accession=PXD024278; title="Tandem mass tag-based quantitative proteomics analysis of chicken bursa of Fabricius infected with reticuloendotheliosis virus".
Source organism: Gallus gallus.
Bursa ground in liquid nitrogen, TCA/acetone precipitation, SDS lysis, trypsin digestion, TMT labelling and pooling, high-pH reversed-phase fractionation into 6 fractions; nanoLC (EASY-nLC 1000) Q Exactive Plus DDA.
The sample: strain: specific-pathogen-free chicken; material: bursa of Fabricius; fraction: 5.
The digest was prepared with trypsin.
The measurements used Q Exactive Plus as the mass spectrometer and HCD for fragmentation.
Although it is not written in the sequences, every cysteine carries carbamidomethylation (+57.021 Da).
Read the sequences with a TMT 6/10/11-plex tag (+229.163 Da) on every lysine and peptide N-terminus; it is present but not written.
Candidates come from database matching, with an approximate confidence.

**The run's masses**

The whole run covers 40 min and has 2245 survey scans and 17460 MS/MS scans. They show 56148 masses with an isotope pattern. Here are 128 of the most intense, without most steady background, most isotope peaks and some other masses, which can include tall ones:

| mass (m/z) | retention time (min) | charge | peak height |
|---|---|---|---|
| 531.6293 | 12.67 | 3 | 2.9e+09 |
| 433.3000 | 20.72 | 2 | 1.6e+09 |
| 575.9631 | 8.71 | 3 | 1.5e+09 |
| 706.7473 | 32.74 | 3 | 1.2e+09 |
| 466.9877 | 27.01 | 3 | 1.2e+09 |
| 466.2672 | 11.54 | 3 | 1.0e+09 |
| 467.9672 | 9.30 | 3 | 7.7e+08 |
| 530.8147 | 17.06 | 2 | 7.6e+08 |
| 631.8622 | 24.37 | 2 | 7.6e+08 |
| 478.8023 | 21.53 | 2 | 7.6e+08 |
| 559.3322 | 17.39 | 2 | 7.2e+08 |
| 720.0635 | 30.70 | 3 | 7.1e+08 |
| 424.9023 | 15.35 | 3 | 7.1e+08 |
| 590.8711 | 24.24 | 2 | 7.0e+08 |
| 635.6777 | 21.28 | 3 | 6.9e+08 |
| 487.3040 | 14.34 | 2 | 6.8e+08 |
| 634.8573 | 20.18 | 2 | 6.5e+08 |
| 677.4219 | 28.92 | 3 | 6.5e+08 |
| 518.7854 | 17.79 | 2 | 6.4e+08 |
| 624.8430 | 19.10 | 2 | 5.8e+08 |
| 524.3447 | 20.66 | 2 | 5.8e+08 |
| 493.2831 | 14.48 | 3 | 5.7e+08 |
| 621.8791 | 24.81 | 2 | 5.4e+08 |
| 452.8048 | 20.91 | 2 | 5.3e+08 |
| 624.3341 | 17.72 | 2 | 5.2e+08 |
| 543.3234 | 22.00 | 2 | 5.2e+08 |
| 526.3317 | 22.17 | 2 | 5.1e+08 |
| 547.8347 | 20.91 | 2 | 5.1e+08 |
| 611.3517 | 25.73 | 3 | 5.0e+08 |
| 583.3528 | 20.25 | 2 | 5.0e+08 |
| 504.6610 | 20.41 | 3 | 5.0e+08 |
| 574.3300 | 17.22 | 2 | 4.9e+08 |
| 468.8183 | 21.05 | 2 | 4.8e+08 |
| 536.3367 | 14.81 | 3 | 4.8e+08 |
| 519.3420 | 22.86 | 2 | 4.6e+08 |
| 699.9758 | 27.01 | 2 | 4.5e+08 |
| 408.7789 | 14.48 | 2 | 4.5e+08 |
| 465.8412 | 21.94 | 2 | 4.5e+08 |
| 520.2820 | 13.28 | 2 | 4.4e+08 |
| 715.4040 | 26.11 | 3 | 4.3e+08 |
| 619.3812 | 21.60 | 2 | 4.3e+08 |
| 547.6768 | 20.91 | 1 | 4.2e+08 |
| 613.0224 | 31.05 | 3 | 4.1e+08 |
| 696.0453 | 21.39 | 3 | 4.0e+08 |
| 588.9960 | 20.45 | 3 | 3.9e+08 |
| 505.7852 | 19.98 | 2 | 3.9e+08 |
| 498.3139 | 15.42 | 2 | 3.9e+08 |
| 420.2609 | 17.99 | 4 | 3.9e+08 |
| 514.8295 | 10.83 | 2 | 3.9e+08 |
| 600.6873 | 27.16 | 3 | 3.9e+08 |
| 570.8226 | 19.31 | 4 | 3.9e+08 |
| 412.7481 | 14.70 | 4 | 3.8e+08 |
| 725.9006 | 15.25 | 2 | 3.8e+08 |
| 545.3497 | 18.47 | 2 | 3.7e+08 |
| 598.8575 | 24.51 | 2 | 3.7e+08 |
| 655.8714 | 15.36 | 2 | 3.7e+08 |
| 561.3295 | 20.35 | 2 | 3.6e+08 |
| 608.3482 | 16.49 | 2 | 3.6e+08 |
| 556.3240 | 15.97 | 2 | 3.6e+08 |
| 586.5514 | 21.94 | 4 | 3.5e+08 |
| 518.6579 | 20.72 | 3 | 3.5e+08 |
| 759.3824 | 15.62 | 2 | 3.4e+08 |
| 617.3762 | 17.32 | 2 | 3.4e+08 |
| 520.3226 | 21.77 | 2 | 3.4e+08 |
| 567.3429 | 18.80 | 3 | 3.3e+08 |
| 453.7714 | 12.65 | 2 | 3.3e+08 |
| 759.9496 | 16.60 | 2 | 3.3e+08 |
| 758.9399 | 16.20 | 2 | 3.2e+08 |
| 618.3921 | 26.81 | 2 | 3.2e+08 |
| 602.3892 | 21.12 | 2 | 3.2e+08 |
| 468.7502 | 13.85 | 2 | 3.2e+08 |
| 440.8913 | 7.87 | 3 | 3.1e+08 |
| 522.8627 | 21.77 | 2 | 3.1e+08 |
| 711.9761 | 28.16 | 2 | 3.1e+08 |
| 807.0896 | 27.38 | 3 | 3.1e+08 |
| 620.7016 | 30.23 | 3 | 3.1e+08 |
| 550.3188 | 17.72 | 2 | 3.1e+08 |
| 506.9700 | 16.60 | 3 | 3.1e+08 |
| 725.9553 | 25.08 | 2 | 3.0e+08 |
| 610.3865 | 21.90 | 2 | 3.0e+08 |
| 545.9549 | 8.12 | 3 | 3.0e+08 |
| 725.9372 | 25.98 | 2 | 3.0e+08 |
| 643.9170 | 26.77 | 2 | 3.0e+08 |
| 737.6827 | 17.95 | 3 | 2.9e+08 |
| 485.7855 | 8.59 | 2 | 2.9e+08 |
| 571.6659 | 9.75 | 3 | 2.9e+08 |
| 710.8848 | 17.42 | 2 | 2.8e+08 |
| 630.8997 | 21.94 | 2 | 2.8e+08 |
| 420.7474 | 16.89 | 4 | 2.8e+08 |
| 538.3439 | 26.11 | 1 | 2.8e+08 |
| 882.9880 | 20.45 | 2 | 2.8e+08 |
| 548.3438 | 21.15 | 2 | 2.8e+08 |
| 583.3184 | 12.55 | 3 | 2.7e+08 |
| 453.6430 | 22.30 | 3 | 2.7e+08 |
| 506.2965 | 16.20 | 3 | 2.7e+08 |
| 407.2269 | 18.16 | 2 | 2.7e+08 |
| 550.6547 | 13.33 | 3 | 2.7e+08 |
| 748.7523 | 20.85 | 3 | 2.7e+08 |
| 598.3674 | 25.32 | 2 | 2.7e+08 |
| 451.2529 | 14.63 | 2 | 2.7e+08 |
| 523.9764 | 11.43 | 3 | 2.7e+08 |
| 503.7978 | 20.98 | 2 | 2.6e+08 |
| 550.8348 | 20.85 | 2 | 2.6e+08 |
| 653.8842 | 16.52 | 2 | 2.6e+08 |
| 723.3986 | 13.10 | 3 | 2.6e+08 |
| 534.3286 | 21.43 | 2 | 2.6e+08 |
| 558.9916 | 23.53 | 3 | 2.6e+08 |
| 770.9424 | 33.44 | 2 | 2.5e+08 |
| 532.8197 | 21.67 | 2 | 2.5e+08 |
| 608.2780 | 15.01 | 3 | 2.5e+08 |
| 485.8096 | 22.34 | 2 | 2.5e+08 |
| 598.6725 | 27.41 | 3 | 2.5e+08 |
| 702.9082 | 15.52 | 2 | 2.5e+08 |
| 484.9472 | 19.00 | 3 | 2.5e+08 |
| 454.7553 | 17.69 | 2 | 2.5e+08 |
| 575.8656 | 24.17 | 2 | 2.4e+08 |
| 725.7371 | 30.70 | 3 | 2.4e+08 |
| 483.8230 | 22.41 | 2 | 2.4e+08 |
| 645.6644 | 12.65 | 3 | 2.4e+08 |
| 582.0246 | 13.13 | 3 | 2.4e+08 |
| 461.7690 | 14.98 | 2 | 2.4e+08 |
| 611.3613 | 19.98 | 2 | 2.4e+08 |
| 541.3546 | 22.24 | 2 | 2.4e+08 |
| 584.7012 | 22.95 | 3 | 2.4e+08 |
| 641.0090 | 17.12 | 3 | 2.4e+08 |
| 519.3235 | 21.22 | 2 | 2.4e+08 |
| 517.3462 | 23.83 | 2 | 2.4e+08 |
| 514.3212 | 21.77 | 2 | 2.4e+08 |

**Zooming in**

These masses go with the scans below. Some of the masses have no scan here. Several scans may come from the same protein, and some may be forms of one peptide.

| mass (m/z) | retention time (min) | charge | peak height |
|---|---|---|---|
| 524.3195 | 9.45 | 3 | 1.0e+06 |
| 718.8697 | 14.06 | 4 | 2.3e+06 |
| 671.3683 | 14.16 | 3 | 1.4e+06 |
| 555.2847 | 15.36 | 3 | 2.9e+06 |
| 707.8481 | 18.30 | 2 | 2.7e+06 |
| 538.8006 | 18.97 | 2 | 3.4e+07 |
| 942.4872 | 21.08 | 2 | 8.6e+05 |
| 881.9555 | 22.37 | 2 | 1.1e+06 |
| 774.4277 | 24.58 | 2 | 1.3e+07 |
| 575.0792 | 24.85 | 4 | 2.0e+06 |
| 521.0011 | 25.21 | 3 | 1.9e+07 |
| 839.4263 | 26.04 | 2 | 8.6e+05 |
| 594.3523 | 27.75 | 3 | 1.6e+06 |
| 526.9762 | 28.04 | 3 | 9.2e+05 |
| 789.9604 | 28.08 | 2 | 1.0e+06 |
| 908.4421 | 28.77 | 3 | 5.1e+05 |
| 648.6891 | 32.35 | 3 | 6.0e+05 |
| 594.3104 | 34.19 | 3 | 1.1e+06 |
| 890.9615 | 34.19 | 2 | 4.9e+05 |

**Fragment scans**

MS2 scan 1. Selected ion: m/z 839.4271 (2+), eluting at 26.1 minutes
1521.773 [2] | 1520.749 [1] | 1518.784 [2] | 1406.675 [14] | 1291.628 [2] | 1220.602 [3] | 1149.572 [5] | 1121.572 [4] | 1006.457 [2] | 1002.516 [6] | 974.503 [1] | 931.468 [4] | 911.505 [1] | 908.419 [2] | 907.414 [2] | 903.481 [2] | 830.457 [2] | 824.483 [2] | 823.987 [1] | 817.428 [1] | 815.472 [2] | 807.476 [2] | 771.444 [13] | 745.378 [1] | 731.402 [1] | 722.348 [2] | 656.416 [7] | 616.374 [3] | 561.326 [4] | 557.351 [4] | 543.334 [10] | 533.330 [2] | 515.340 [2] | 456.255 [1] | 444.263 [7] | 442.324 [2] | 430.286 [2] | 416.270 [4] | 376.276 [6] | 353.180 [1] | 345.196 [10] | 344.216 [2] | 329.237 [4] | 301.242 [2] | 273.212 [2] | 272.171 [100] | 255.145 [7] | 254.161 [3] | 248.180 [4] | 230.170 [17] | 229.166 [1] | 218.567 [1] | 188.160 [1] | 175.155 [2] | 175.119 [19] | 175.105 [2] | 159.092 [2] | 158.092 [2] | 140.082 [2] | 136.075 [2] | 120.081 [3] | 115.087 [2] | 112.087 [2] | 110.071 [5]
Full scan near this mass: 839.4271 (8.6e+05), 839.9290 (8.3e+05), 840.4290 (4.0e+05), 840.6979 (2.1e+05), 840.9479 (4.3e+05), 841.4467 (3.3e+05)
Matched peaks: y1 +R (175.119), y2 +P (272.171), y8 (907.414), b1 +D (345.196), b2 +V (444.263), b3 +V (543.334), b4 +L (656.416), b5 +D (771.444), b6 +C (931.468), b7 +A (1002.516), b8 +F (1149.572), b9 +A (1220.602), b11 +AD (1406.675), y1-NH3 (158.092), y2-H2O (254.161), y2-NH3 (255.145), a2 (416.270), a3 (515.340), a6 (903.481), Imm-R-NH3 (112.087), Imm-F (120.081), cleaved tag (230.170), y8 M+1 (908.419)
Putative peptide: DVVLDCAFAADPR, probability 0.99

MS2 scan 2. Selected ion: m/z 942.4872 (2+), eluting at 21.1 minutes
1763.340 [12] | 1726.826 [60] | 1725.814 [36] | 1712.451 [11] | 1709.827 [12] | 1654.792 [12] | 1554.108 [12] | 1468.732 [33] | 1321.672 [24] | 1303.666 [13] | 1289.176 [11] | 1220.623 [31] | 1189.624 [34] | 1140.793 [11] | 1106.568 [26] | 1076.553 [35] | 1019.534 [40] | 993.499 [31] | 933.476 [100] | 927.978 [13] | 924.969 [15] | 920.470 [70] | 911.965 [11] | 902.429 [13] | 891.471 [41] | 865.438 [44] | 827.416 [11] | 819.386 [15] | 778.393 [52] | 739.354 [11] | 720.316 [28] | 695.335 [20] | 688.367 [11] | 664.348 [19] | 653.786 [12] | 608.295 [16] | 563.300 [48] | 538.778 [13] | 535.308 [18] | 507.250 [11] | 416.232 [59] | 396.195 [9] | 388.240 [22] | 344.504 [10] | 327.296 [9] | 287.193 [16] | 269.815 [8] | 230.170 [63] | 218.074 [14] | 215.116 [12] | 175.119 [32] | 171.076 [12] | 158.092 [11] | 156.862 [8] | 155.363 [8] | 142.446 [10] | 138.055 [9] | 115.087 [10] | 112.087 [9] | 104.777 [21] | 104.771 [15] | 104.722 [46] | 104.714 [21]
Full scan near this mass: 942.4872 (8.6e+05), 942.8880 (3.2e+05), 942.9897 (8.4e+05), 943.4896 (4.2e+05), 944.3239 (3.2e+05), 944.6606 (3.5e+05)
Matched peaks: y1 +R (175.119), y5 (507.250), y6 +T (608.295), y7 +S (695.335), y9 +GI (865.438), y10 +Q (993.499), y11 +L (1106.568), y12 +N (1220.623), y13 +T (1321.672), y14 +F (1468.732), b1 +G (287.193), b2 +E (416.232), b3 +F (563.300), b4 +T (664.348), b5 +N (778.393), b6 +L (891.471), b7 +Q (1019.534), b8 +G (1076.553), b9 +I (1189.624), b15 (1709.827), y1-NH3 (158.092), y2-NH3 (215.116), y8-NH3(2+) (396.195), y13-H2O (1303.666), a2 (388.240), a3 (535.308), p-H2O(2+) (933.476), Imm-R-NH3 (112.087), cleaved tag (230.170)
Putative peptide: GEFTNLQGISTSSTGR, probability 0.99

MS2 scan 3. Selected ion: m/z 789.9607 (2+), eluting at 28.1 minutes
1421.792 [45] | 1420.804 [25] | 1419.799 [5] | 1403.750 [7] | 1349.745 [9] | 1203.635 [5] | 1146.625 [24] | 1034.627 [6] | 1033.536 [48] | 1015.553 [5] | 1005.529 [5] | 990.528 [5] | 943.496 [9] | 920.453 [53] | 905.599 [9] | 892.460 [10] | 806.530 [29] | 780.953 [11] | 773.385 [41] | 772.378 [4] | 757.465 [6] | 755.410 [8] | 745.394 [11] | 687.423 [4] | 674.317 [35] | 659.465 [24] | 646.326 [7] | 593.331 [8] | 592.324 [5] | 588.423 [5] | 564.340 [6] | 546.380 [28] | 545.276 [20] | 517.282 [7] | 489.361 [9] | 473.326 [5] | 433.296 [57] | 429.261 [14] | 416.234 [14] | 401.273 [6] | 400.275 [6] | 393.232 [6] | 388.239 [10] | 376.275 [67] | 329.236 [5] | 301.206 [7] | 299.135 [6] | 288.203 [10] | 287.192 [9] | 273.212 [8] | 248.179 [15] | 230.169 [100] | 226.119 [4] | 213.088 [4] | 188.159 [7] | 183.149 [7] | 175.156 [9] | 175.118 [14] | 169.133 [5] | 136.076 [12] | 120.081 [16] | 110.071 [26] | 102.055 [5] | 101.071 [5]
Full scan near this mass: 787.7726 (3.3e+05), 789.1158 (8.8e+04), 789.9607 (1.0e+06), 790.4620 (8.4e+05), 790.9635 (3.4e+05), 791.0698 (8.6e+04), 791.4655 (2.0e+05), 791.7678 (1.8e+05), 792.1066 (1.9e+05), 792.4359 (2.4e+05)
Matched peaks: y1 +K (376.275), y2 +G (433.296), y3 +I (546.380), y4 +L (659.465), y5 +F (806.530), y6 +V (905.599), b1 +G (287.192), b2 +E (416.234), b3 +E (545.276), b4 +E (674.317), b5 +V (773.385), b6 +F (920.453), b7 +L (1033.536), b8 +I (1146.625), b9 +G (1203.635), a2 (388.239), a3 (517.282), a4 (646.326), a5 (745.394), a6 (892.460), p-H2O(2+) (780.953), Imm-E (102.055), Imm-F (120.081), cleaved tag (230.169)
Putative peptide: GEEEVFLIGK, probability 0.99

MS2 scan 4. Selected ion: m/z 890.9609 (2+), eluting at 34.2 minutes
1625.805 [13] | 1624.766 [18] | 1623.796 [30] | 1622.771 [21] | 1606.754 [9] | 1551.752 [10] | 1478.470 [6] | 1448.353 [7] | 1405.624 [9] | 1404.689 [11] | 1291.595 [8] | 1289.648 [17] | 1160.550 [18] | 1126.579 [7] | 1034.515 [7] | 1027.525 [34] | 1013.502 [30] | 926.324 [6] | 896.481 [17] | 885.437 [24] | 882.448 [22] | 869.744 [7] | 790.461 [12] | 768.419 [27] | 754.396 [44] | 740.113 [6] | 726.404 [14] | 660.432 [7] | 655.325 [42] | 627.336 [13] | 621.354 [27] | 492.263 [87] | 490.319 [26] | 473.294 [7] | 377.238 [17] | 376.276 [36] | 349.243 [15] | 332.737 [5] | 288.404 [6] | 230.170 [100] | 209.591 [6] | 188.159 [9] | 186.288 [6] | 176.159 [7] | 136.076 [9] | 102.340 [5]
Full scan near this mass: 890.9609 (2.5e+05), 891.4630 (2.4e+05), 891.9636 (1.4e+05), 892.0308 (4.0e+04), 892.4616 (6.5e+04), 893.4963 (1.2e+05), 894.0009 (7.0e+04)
Matched peaks: y1 +K (376.276), y2 +N (490.319), y3 +M (621.354), y4 +F (768.419), y5 +Q (896.481), y6 +M (1027.525), y7 +V (1126.579), y8 +Y (1289.648), y9 +D (1404.689), b1 +F (377.238), b2 +D (492.263), b3 +Y (655.325), b4 +V (754.396), b5 +M (885.437), b6 +Q (1013.502), b7 +F (1160.550), b8 +M (1291.595), b9 +N (1405.624), y2-NH3 (473.294), a1 (349.243), a3 (627.336), a4 (726.404), p-NH3(2+) (882.448), Imm-Y (136.076), cleaved tag (230.170)
Putative peptide: FDYVMQFMNK, probability 0.99

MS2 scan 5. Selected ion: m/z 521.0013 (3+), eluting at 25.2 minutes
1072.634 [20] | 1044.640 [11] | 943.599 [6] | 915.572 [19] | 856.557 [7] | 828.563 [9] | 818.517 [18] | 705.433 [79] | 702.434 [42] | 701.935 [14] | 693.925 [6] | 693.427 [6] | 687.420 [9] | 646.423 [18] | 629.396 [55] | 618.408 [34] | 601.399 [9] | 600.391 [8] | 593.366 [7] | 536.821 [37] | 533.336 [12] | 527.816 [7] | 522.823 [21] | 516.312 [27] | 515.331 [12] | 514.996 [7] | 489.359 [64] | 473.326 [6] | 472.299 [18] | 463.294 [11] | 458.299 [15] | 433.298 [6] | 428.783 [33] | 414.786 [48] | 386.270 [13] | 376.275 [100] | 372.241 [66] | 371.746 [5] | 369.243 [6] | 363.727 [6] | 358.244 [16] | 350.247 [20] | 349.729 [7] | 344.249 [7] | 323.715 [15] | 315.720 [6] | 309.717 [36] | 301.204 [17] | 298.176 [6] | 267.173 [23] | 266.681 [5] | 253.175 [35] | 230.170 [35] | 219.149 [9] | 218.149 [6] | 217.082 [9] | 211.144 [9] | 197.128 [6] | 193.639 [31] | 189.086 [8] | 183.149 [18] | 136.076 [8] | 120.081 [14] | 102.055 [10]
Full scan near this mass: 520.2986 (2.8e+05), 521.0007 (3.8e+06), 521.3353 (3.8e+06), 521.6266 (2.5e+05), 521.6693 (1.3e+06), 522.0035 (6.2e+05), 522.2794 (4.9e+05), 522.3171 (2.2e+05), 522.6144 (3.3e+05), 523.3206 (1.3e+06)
Matched peaks: y1 +K (376.275), y2 +I (489.359), y4 +SE (705.433), y5 +L (818.517), y6 +P (915.572), b1 +R (386.270), b1(2+) (193.639), b2 +F (533.336), b2(2+) (267.173), b3 +I (646.423), b3(2+) (323.715), b4(2+) +P (372.241), b5 +L (856.557), b5(2+) (428.783), b6 +S (943.599), b6(2+) (472.299), b7 +E (1072.634), b7(2+) (536.821), b8(2+) +I (593.366), y3-H2O (600.391), y4-H2O (687.420), b2-NH3 (516.312), b3-NH3 (629.396), b4-NH3(2+) (363.727), b6-H2O(2+) (463.294), b7-H2O(2+) (527.816), a5 (828.563), a7 (1044.640), p-H2O(3+) (514.996), int. IP-CO (183.149), int. SE-CO (189.086), int. IP (211.144), int. SE (217.082), int. PLS (298.176), Imm-E (102.055), Imm-F (120.081), cleaved tag (230.170), p-H2O(3+) M+1 (515.331)
Putative peptide: RFIPLSEIK, probability 0.99

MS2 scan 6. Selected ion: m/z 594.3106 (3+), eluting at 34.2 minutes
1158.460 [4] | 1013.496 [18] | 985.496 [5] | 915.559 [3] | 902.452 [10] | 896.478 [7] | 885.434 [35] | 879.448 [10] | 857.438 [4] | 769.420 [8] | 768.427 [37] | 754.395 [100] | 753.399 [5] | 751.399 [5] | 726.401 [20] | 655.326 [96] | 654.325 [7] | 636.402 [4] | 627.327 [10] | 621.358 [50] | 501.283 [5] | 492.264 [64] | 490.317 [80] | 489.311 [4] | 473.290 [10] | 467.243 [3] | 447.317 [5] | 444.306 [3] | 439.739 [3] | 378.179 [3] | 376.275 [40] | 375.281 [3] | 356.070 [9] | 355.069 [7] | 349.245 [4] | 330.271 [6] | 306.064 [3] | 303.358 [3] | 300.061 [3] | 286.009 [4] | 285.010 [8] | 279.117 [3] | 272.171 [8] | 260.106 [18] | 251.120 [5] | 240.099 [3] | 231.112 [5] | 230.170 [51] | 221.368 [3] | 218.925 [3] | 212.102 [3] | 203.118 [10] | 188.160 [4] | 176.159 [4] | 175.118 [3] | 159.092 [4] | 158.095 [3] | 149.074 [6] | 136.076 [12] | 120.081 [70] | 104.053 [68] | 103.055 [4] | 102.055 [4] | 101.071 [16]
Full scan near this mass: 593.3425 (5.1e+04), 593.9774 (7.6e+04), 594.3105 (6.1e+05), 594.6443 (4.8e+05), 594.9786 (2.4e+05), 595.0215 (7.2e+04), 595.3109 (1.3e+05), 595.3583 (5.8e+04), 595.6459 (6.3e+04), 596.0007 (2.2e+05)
Same neutral mass as scan 4, in a different charge state and at about the same time. The peaks in common include scan 4's b4, b5, b6, y1, y2, y3, y4 and y5.
Matched peaks: y1 +K (376.275), y2 +N (490.317), y3 +M (621.358), y4 +F (768.427), y5 +Q (896.478), b2 +FD (492.264), b3 +Y (655.326), b4 +V (754.395), b5 +M (885.434), b6 +Q (1013.496), y2-NH3 (473.290), y4-NH3 (751.399), a1 (349.245), a3 (627.327), a4 (726.401), a5 (857.438), a6 (985.496), int. FM-CO (251.120), int. MQ (260.106), int. FM (279.117), Imm-Q (101.071), Imm-M (104.053), Imm-F (120.081), Imm-Y (136.076), cleaved tag (230.170)
Putative peptide: FDYVMQFMNK, probability 0.99

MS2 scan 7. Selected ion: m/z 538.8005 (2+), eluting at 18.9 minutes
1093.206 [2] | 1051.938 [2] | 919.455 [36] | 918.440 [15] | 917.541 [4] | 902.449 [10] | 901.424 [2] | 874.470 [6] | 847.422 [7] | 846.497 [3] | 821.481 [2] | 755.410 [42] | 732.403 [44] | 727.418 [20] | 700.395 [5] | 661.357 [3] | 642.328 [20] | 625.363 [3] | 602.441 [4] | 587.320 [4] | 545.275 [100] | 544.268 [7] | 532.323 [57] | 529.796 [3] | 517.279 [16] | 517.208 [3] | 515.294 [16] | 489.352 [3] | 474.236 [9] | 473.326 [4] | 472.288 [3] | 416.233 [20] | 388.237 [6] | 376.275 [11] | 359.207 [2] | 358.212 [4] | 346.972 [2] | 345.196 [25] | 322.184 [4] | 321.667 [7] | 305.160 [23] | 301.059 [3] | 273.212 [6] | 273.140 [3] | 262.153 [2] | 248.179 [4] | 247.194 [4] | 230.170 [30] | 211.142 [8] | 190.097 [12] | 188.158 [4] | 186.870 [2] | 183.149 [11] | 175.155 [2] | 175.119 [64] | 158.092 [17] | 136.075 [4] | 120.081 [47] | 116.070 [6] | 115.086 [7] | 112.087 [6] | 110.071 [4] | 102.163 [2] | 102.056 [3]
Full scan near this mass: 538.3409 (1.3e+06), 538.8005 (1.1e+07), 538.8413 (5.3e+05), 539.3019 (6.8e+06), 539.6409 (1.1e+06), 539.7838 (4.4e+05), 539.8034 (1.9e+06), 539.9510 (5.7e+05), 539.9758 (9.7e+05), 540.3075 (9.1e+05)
Matched peaks: y1 +R (175.119), y2 +F (322.184), y4 +PL (532.323), y6 +AE (732.403), b1 +D (345.196), b2 +A (416.233), b3 +E (545.275), b4 +P (642.328), b5 +L (755.410), y1-NH3 (158.092), y2-NH3 (305.160), y4-NH3 (515.294), a2 (388.237), a3 (517.279), a5 (727.418), p-H2O(2+) (529.796), int. PL-CO (183.149), int. PL (211.142), int. PLF (358.212), Imm-E (102.056), Imm-R-NH3 (112.087), Imm-F (120.081), cleaved tag (230.170)
Putative peptide: DAEPLFR, probability 0.99

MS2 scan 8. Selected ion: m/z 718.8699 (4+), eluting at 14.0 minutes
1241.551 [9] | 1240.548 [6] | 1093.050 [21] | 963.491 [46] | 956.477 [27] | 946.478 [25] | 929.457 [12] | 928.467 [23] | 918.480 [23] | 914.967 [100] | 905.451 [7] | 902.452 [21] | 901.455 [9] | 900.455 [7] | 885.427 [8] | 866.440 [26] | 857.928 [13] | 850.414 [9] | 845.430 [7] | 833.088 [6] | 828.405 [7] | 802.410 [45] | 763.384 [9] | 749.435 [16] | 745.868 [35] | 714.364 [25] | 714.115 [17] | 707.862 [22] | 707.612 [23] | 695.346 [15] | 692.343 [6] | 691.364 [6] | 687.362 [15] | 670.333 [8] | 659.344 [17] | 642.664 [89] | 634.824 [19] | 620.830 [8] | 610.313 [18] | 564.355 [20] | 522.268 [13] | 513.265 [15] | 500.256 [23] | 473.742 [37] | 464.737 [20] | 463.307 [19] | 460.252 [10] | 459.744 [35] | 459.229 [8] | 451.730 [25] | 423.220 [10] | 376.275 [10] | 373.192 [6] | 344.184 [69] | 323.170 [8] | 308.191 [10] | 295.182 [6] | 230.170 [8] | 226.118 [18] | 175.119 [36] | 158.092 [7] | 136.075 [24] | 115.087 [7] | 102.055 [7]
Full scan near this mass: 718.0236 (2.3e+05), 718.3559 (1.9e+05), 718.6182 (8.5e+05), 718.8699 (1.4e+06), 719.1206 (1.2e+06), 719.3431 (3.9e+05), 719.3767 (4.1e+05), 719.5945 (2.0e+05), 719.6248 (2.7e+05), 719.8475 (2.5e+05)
Matched peaks: y1 +R (175.119), y7 (659.344), y10 +PAE (956.477), y13(2+) +YNR (695.346), y14(2+) +T (745.868), y15(2+) +L (802.410), y16(2+) +Q (866.440), y17(2+) +P (914.967), y17(3+) (610.313), y18(2+) +P (963.491), y18(3+) (642.664), y21(2+) +TGT (1093.050), b4 (687.362), b4(2+) (344.184), b6 +TG (845.430), b6(2+) (423.220), b7 +T (946.478), b7(2+) (473.742), b8(2+) +P (522.268), b10(2+) +PQ (634.824), b11(2+) +L (691.364), b22(3+) (833.088), y1-NH3 (158.092), y16-NH3(2+) (857.928), b4-NH3 (670.333), b6-NH3 (828.405), b7-H2O (928.467), b7-NH3 (929.457), b7-H2O(2+) (464.737), b8-H2O(2+) (513.265), a7 (918.480), p-H2O(4+) (714.115), p-NH3(4+) (714.364), int. PQ (226.118), int. PPQ (323.170), Imm-E (102.055), Imm-Y (136.075), cleaved tag (230.170)
Putative peptide: REGDTGTPPQLTYNRPAEGAVGAER with an M+1 precursor, probability 0.99

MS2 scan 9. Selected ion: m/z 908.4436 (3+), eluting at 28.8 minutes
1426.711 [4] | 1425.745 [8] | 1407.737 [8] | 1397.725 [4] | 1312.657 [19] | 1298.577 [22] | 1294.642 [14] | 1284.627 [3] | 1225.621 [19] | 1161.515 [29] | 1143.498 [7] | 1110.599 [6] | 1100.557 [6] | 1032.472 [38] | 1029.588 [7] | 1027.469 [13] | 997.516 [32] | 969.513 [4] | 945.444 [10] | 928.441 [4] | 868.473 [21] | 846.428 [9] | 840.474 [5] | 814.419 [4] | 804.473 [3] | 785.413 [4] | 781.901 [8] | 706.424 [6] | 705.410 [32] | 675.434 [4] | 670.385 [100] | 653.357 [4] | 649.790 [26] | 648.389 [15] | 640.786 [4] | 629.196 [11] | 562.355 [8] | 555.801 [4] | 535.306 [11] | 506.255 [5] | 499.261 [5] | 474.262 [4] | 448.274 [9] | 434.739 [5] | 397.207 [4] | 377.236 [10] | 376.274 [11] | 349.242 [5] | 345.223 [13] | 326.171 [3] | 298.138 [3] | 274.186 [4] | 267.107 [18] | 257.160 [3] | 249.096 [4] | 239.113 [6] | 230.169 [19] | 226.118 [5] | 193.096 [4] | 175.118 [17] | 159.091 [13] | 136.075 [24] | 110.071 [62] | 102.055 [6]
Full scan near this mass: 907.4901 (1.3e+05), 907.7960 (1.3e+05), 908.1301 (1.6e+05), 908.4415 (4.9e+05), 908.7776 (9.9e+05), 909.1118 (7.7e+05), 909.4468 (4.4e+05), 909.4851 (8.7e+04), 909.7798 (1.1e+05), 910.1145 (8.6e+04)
Matched peaks: y1 +R (175.118), y2 +V (274.186), y3 +A (345.223), y4 +E (474.262), y6 +PV (670.385), y7 +D (785.413), y8 +C (945.444), y9 +S (1032.472), y10 +E (1161.515), y11 +H (1298.577), y11(2+) (649.790), b1 +F (377.236), b2 +A (448.274), b3 +S (535.306), b4 +L (648.389), b5 +G (705.410), b6 +Y (868.473), b7 +E (997.516), b8 +L (1110.599), b9 +D (1225.621), b10 +S (1312.657), b11 +I (1425.745), b12(2+) +H (781.901), b13(2+) +E (846.428), b16(2+) +SCD (1027.469), y2-NH3 (257.160), y6-NH3 (653.357), y10-H2O (1143.498), y11-H2O(2+) (640.786), b10-H2O (1294.642), b11-H2O (1407.737), a1 (349.242), a6 (840.474), int. HE-CO (239.113), int. HE-H2O (249.096), int. HE (267.107), int. PVE (326.171), int. PVEA (397.207), Imm-E (102.055), Imm-H (110.071), Imm-Y (136.075), cleaved tag (230.169)
Putative peptide: FASLGYELDSIHESCDPVEAVR, probability 0.99

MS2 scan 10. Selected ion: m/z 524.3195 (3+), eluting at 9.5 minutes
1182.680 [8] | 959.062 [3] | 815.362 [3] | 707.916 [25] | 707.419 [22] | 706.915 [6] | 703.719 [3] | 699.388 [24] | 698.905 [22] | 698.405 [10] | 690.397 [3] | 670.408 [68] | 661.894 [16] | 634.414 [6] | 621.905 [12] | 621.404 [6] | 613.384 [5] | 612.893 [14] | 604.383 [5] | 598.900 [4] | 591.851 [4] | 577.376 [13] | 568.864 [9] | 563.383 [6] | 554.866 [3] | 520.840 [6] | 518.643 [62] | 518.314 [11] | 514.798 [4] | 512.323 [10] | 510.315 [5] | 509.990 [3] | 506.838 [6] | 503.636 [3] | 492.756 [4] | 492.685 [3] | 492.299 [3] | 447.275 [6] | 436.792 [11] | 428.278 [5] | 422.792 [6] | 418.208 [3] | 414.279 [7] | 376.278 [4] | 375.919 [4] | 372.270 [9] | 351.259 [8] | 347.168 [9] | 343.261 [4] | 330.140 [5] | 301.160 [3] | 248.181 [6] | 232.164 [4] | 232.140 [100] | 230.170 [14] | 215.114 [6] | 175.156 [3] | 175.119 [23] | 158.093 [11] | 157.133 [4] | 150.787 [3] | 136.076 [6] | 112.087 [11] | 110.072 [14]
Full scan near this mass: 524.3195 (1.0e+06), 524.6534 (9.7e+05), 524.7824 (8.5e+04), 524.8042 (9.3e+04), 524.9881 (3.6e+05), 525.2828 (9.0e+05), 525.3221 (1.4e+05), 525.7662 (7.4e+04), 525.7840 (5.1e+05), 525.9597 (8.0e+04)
Matched peaks: y1 +R (175.119), y2 +G (232.140), y3 +N(+0.98) (347.168), y4 +A (418.208), y7 +PAL (699.388), y9(2+) +RE (492.756), b2(2+) +KR (372.270), b3(2+) +E (436.792), b5(2+) +PA (520.840), b6(2+) +L (577.376), b7(2+) +A (612.893), b8(2+) +N(+0.98) (670.408), y1-NH3 (158.093), y2-NH3 (215.114), y3-NH3 (330.140), b3-NH3(2+) (428.278), b5-NH3(2+) (512.323), b6-NH3(2+) (568.864), b7-NH3(2+) (604.383), b8-NH3(2+) (661.894), b9-NH3(2+) (690.397), p-H2O(3+) (518.314), p-NH3(3+) (518.643), Imm-R-NH3 (112.087), cleaved tag (230.170)
Putative peptide: KREPALAN(+0.98)GR, probability 0.99

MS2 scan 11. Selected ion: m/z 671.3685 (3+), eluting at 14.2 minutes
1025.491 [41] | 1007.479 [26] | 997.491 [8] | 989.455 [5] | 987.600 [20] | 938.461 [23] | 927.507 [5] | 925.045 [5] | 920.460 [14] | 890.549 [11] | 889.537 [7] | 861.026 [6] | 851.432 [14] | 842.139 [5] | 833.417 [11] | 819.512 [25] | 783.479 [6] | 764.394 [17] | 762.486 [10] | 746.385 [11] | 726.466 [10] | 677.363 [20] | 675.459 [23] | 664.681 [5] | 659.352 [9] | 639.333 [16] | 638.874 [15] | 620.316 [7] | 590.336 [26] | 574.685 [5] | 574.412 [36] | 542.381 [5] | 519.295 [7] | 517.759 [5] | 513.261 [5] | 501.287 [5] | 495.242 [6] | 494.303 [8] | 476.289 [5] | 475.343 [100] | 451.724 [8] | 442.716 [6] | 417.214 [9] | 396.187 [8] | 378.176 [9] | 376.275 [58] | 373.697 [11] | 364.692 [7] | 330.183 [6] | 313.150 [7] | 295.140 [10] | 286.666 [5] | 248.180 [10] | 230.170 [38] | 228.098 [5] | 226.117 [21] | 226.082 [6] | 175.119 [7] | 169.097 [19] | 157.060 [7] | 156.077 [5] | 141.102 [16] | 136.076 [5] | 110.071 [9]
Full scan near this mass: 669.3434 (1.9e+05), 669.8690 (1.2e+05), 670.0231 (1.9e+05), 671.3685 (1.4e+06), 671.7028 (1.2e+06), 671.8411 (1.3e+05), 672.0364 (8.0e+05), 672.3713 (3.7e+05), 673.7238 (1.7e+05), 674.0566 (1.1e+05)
Matched peaks: y1 +K (376.275), y2 +V (475.343), y3 +V (574.412), y4 +T (675.459), y5 +S (762.486), y6 +G (819.512), y7 +A (890.549), y8 +P (987.600), y8(2+) (494.303), b3 +TST (519.295), b4 +A (590.336), b5 +S (677.363), b6 +S (764.394), b7 +S (851.432), b8 +S (938.461), b9 +S (1025.491), b3-H2O (501.287), b5-H2O (659.352), b6-H2O (746.385), b7-H2O (833.417), b8-H2O (920.460), b9-H2O (1007.479), a9 (997.491), int. PA-CO (141.102), int. PA (169.097), int. PAG (226.117), int. SPAG (313.150), cleaved tag (230.170)
Putative peptide: TSTASSSSSPAGSTVVK, probability 0.99

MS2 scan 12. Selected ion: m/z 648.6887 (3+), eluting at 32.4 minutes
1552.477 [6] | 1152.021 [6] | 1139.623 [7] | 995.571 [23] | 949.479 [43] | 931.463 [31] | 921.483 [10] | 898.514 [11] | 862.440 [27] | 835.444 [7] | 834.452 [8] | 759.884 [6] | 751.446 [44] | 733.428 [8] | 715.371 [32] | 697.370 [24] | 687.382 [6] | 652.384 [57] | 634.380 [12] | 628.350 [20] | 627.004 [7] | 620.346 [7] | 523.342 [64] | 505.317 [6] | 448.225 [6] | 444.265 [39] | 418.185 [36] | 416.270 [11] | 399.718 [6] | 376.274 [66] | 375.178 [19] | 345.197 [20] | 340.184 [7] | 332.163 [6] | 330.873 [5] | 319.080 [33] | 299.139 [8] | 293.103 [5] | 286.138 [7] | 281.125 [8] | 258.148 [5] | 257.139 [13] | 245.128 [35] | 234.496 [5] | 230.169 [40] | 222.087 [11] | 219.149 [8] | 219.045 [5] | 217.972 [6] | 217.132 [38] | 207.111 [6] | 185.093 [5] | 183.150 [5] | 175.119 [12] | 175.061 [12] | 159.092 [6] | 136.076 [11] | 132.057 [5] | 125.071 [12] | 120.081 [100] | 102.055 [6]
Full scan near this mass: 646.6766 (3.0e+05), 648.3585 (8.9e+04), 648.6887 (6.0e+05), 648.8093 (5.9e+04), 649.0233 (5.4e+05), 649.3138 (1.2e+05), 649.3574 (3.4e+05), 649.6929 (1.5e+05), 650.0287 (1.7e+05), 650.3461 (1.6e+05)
Matched peaks: y1 +K (376.274), y2 +F (523.342), y3 +E (652.384), y4 +V (751.446), y5 +F (898.514), y6 +P (995.571), b1 +D (345.197), b2 +V (444.265), b4 +PS (628.350), b5 +S (715.371), b6 +F (862.440), b7 +S (949.479), y3-H2O (634.380), b5-H2O (697.370), b7-H2O (931.463), a2 (416.270), a5 (687.382), a6 (834.452), a7 (921.483), int. PS (185.093), int. PF-CO (217.132), int. PF (245.128), Imm-E (102.055), Imm-F (120.081), cleaved tag (230.169)
Putative peptide: DVPSSFSPFVEFK, probability 0.99

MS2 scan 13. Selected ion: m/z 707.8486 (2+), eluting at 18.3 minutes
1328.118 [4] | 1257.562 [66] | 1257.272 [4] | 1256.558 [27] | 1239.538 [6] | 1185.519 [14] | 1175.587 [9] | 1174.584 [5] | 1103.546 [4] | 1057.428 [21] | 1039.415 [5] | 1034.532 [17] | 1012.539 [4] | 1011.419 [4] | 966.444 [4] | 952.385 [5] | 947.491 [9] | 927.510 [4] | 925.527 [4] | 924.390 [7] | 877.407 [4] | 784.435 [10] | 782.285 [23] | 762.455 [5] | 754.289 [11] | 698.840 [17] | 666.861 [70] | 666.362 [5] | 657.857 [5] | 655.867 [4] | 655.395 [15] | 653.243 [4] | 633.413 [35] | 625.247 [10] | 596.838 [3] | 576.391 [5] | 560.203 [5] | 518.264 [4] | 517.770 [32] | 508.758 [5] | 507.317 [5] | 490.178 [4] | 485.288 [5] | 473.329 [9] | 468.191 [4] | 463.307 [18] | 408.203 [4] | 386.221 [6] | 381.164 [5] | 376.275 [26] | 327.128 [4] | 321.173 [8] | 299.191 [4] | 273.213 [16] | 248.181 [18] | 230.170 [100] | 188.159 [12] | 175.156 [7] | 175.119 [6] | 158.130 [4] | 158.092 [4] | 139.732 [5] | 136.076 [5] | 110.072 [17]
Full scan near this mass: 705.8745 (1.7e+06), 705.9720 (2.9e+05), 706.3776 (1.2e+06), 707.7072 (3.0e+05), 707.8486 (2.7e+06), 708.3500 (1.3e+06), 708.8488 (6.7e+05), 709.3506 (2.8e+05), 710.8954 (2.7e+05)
Matched peaks: none
Putative peptide: unknown

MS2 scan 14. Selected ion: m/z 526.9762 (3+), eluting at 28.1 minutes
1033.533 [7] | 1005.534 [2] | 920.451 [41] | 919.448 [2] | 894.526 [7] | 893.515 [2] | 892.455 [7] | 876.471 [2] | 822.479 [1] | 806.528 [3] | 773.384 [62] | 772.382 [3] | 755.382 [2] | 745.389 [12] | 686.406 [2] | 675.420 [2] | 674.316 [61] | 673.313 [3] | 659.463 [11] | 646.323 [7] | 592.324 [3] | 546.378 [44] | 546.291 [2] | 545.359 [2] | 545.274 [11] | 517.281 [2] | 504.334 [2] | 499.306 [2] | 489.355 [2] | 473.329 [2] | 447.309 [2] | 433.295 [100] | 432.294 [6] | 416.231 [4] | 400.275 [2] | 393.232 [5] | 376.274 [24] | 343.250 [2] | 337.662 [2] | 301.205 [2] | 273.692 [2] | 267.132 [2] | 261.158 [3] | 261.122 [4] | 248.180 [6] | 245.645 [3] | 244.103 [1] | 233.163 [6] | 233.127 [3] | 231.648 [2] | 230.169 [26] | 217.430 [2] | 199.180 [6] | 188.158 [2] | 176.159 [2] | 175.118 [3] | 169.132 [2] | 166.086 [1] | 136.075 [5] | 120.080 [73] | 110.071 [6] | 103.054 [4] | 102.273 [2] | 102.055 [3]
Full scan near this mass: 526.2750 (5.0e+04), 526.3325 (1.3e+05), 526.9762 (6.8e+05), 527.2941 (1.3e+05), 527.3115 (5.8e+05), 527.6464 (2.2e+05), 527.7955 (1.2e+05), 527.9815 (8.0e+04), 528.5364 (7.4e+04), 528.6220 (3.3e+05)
Same neutral mass as scan 3, in a different charge state and at about the same time. Recurring here: scan 3's b5, b6, b7, y1, y2, y3, y4 and y5.
Matched peaks: y1 +K (376.274), y2 +G (433.295), y3 +I (546.378), y3(2+) (273.692), y4 +L (659.463), y5 +F (806.528), b2 +GE (416.231), b3 +E (545.274), b4 +E (674.316), b5 +V (773.384), b6 +F (920.451), b7 +L (1033.533), a3 (517.281), a4 (646.323), a5 (745.389), a6 (892.455), a7 (1005.534), int. FL-CO (233.163), int. FL (261.158), Imm-E (102.055), Imm-F (120.080), cleaved tag (230.169)
Putative peptide: GEEEVFLIGK, probability 0.99

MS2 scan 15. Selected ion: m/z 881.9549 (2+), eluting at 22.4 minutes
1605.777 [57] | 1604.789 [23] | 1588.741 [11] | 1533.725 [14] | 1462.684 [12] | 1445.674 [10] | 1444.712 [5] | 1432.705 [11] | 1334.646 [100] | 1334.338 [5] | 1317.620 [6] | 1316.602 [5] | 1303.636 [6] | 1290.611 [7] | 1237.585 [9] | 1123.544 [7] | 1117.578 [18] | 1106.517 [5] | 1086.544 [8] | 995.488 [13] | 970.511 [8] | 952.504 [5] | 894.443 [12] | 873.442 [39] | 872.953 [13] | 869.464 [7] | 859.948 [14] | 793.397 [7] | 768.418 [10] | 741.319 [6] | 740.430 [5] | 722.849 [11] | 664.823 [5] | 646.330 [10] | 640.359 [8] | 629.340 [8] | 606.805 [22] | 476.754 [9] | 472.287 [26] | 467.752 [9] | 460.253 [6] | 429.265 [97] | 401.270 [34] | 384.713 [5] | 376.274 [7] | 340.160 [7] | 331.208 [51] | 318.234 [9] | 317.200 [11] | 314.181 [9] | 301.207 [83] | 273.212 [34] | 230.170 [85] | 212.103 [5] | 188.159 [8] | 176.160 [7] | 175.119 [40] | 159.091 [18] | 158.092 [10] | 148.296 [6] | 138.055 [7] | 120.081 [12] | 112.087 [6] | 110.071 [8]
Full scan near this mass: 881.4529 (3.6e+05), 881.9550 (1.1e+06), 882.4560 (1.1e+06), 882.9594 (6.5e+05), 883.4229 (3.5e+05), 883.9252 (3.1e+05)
Matched peaks: y1 +R (175.119), y3 +GV (331.208), y4 +E (460.253), y5 +W (646.330), y6 +F (793.397), y7 +T (894.443), y8 +T (995.488), y9 +Q (1123.544), y10 +N (1237.585), y11 +P (1334.646), b1 +A (301.207), b2 +Q (429.265), b4 +PN (640.359), b5 +Q (768.418), b6 +T (869.464), b7 +T (970.511), b8 +F (1117.578), b10 +WE (1432.705), y1-NH3 (158.092), y3-NH3 (314.181), y9-NH3 (1106.517), y11-NH3 (1317.620), y12-NH3 (1445.674), y12-H2O(2+) (722.849), b7-H2O (952.504), a1 (273.212), a2 (401.270), p-H2O(2+) (872.953), p-NH3(2+) (873.442), int. PN (212.103), int. QPN (340.160), Imm-R-NH3 (112.087), Imm-F (120.081), Imm-W (159.091), cleaved tag (230.170)
Putative peptide: AQPNQTTFWEGVR, probability 0.99

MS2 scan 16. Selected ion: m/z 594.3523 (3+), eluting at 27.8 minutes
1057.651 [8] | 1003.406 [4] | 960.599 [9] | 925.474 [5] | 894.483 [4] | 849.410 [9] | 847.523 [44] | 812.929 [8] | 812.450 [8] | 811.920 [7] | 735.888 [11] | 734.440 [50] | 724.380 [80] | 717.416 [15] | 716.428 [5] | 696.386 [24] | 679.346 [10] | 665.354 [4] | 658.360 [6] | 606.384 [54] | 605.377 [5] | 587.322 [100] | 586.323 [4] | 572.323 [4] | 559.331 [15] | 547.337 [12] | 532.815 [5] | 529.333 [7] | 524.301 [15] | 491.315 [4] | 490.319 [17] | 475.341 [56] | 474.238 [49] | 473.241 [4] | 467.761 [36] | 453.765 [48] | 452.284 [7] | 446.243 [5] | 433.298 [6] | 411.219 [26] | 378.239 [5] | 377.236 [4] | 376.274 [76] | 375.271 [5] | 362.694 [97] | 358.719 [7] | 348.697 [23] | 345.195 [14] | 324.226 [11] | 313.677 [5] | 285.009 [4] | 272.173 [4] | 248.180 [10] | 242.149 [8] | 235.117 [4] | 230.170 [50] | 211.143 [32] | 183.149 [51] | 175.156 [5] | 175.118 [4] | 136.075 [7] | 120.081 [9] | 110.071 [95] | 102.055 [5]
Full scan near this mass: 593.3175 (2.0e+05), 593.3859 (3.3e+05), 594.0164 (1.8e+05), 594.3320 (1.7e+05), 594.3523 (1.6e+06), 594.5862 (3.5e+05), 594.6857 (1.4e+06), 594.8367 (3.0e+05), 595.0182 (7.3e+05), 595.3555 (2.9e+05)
Matched peaks: y1 +K (376.274), y2 +V (475.341), y3 +M (606.384), y4 +Q (734.440), y5 +L (847.523), y6 +L (960.599), y7 +P (1057.651), y7(2+) (529.333), b1 +D (345.195), b2 +E (474.238), b3 +L (587.322), b4 +H (724.380), b4(2+) (362.694), b5(2+) +P (411.219), b6(2+) +L (467.761), b7(2+) +L (524.301), y4-H2O (716.428), y4-NH3 (717.416), a2 (446.243), a3 (559.331), a4 (696.386), int. PL-CO (183.149), int. PL (211.143), int. HP (235.117), int. LQ (242.149), int. PLL (324.226), int. PLLQ (452.284), Imm-E (102.055), Imm-H (110.071), cleaved tag (230.170)
Putative peptide: DELHPLLQMVK, probability 0.99

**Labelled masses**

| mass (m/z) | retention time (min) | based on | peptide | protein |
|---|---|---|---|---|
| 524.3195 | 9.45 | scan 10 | KREPALAN(+0.98)GR | UTP3 |
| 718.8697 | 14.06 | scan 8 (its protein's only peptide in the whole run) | REGDTGTPPQLTYNRPAEGAVGAER with an M+1 precursor | INPP1 (rests on one peptide) |
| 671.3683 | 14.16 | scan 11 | TSTASSSSSPAGSTVVK | NFRKB |
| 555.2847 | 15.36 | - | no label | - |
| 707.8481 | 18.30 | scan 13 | no label | - |
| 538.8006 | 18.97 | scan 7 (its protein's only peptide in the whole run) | DAEPLFR | INPP1 (rests on one peptide) |
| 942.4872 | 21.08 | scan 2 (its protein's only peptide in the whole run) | GEFTNLQGISTSSTGR | TRIM3 (rests on one peptide) |
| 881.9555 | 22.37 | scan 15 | AQPNQTTFWEGVR | THYN1 |
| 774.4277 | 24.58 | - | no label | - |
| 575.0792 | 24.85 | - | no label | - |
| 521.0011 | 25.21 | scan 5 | RFIPLSEIK | THYN1 |
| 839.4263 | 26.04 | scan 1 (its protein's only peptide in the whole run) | DVVLDCAFAADPR | XAF1 (rests on one peptide) |
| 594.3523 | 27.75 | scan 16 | DELHPLLQMVK | UTP3 |
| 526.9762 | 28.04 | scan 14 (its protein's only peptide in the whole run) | GEEEVFLIGK | NFAT5 (rests on one peptide) |
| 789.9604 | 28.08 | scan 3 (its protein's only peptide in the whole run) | GEEEVFLIGK | NFAT5 (rests on one peptide) |
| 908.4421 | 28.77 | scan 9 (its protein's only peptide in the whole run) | FASLGYELDSIHESCDPVEAVR | dipeptidase E (A0A8V0ZLS7) (rests on one peptide) |
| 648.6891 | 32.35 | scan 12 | DVPSSFSPFVEFK | NFRKB |
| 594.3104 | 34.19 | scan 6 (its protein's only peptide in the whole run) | FDYVMQFMNK | GLS2 (rests on one peptide) |
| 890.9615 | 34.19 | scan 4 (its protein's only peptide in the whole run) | FDYVMQFMNK | GLS2 (rests on one peptide) |

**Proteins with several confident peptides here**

- Scans 5 and 15: 2 peptides of Thymocyte nuclear protein 1 (THYN1, Q90679). These scans cover residues 99-111 and 188-196 of its 242 residues.
- Scans 7 and 8: 2 peptides of Inositol polyphosphate-1-phosphatase (INPP1, A0A8V0ZXZ7). These scans cover residues 24-30 and 325-349 of its 378 residues.
- Scans 10 and 16: 2 peptides of UTP3 small subunit processome component (UTP3, A0A3Q2U489). These scans cover residues 283-293 and 398-407 of its 531 residues.
- Scans 11 and 12: 2 peptides of Nuclear factor related to kappa-B-binding protein (NFRKB, A0A8V0ZSK7). These scans cover residues 440-452 and 1032-1048 of its 1308 residues.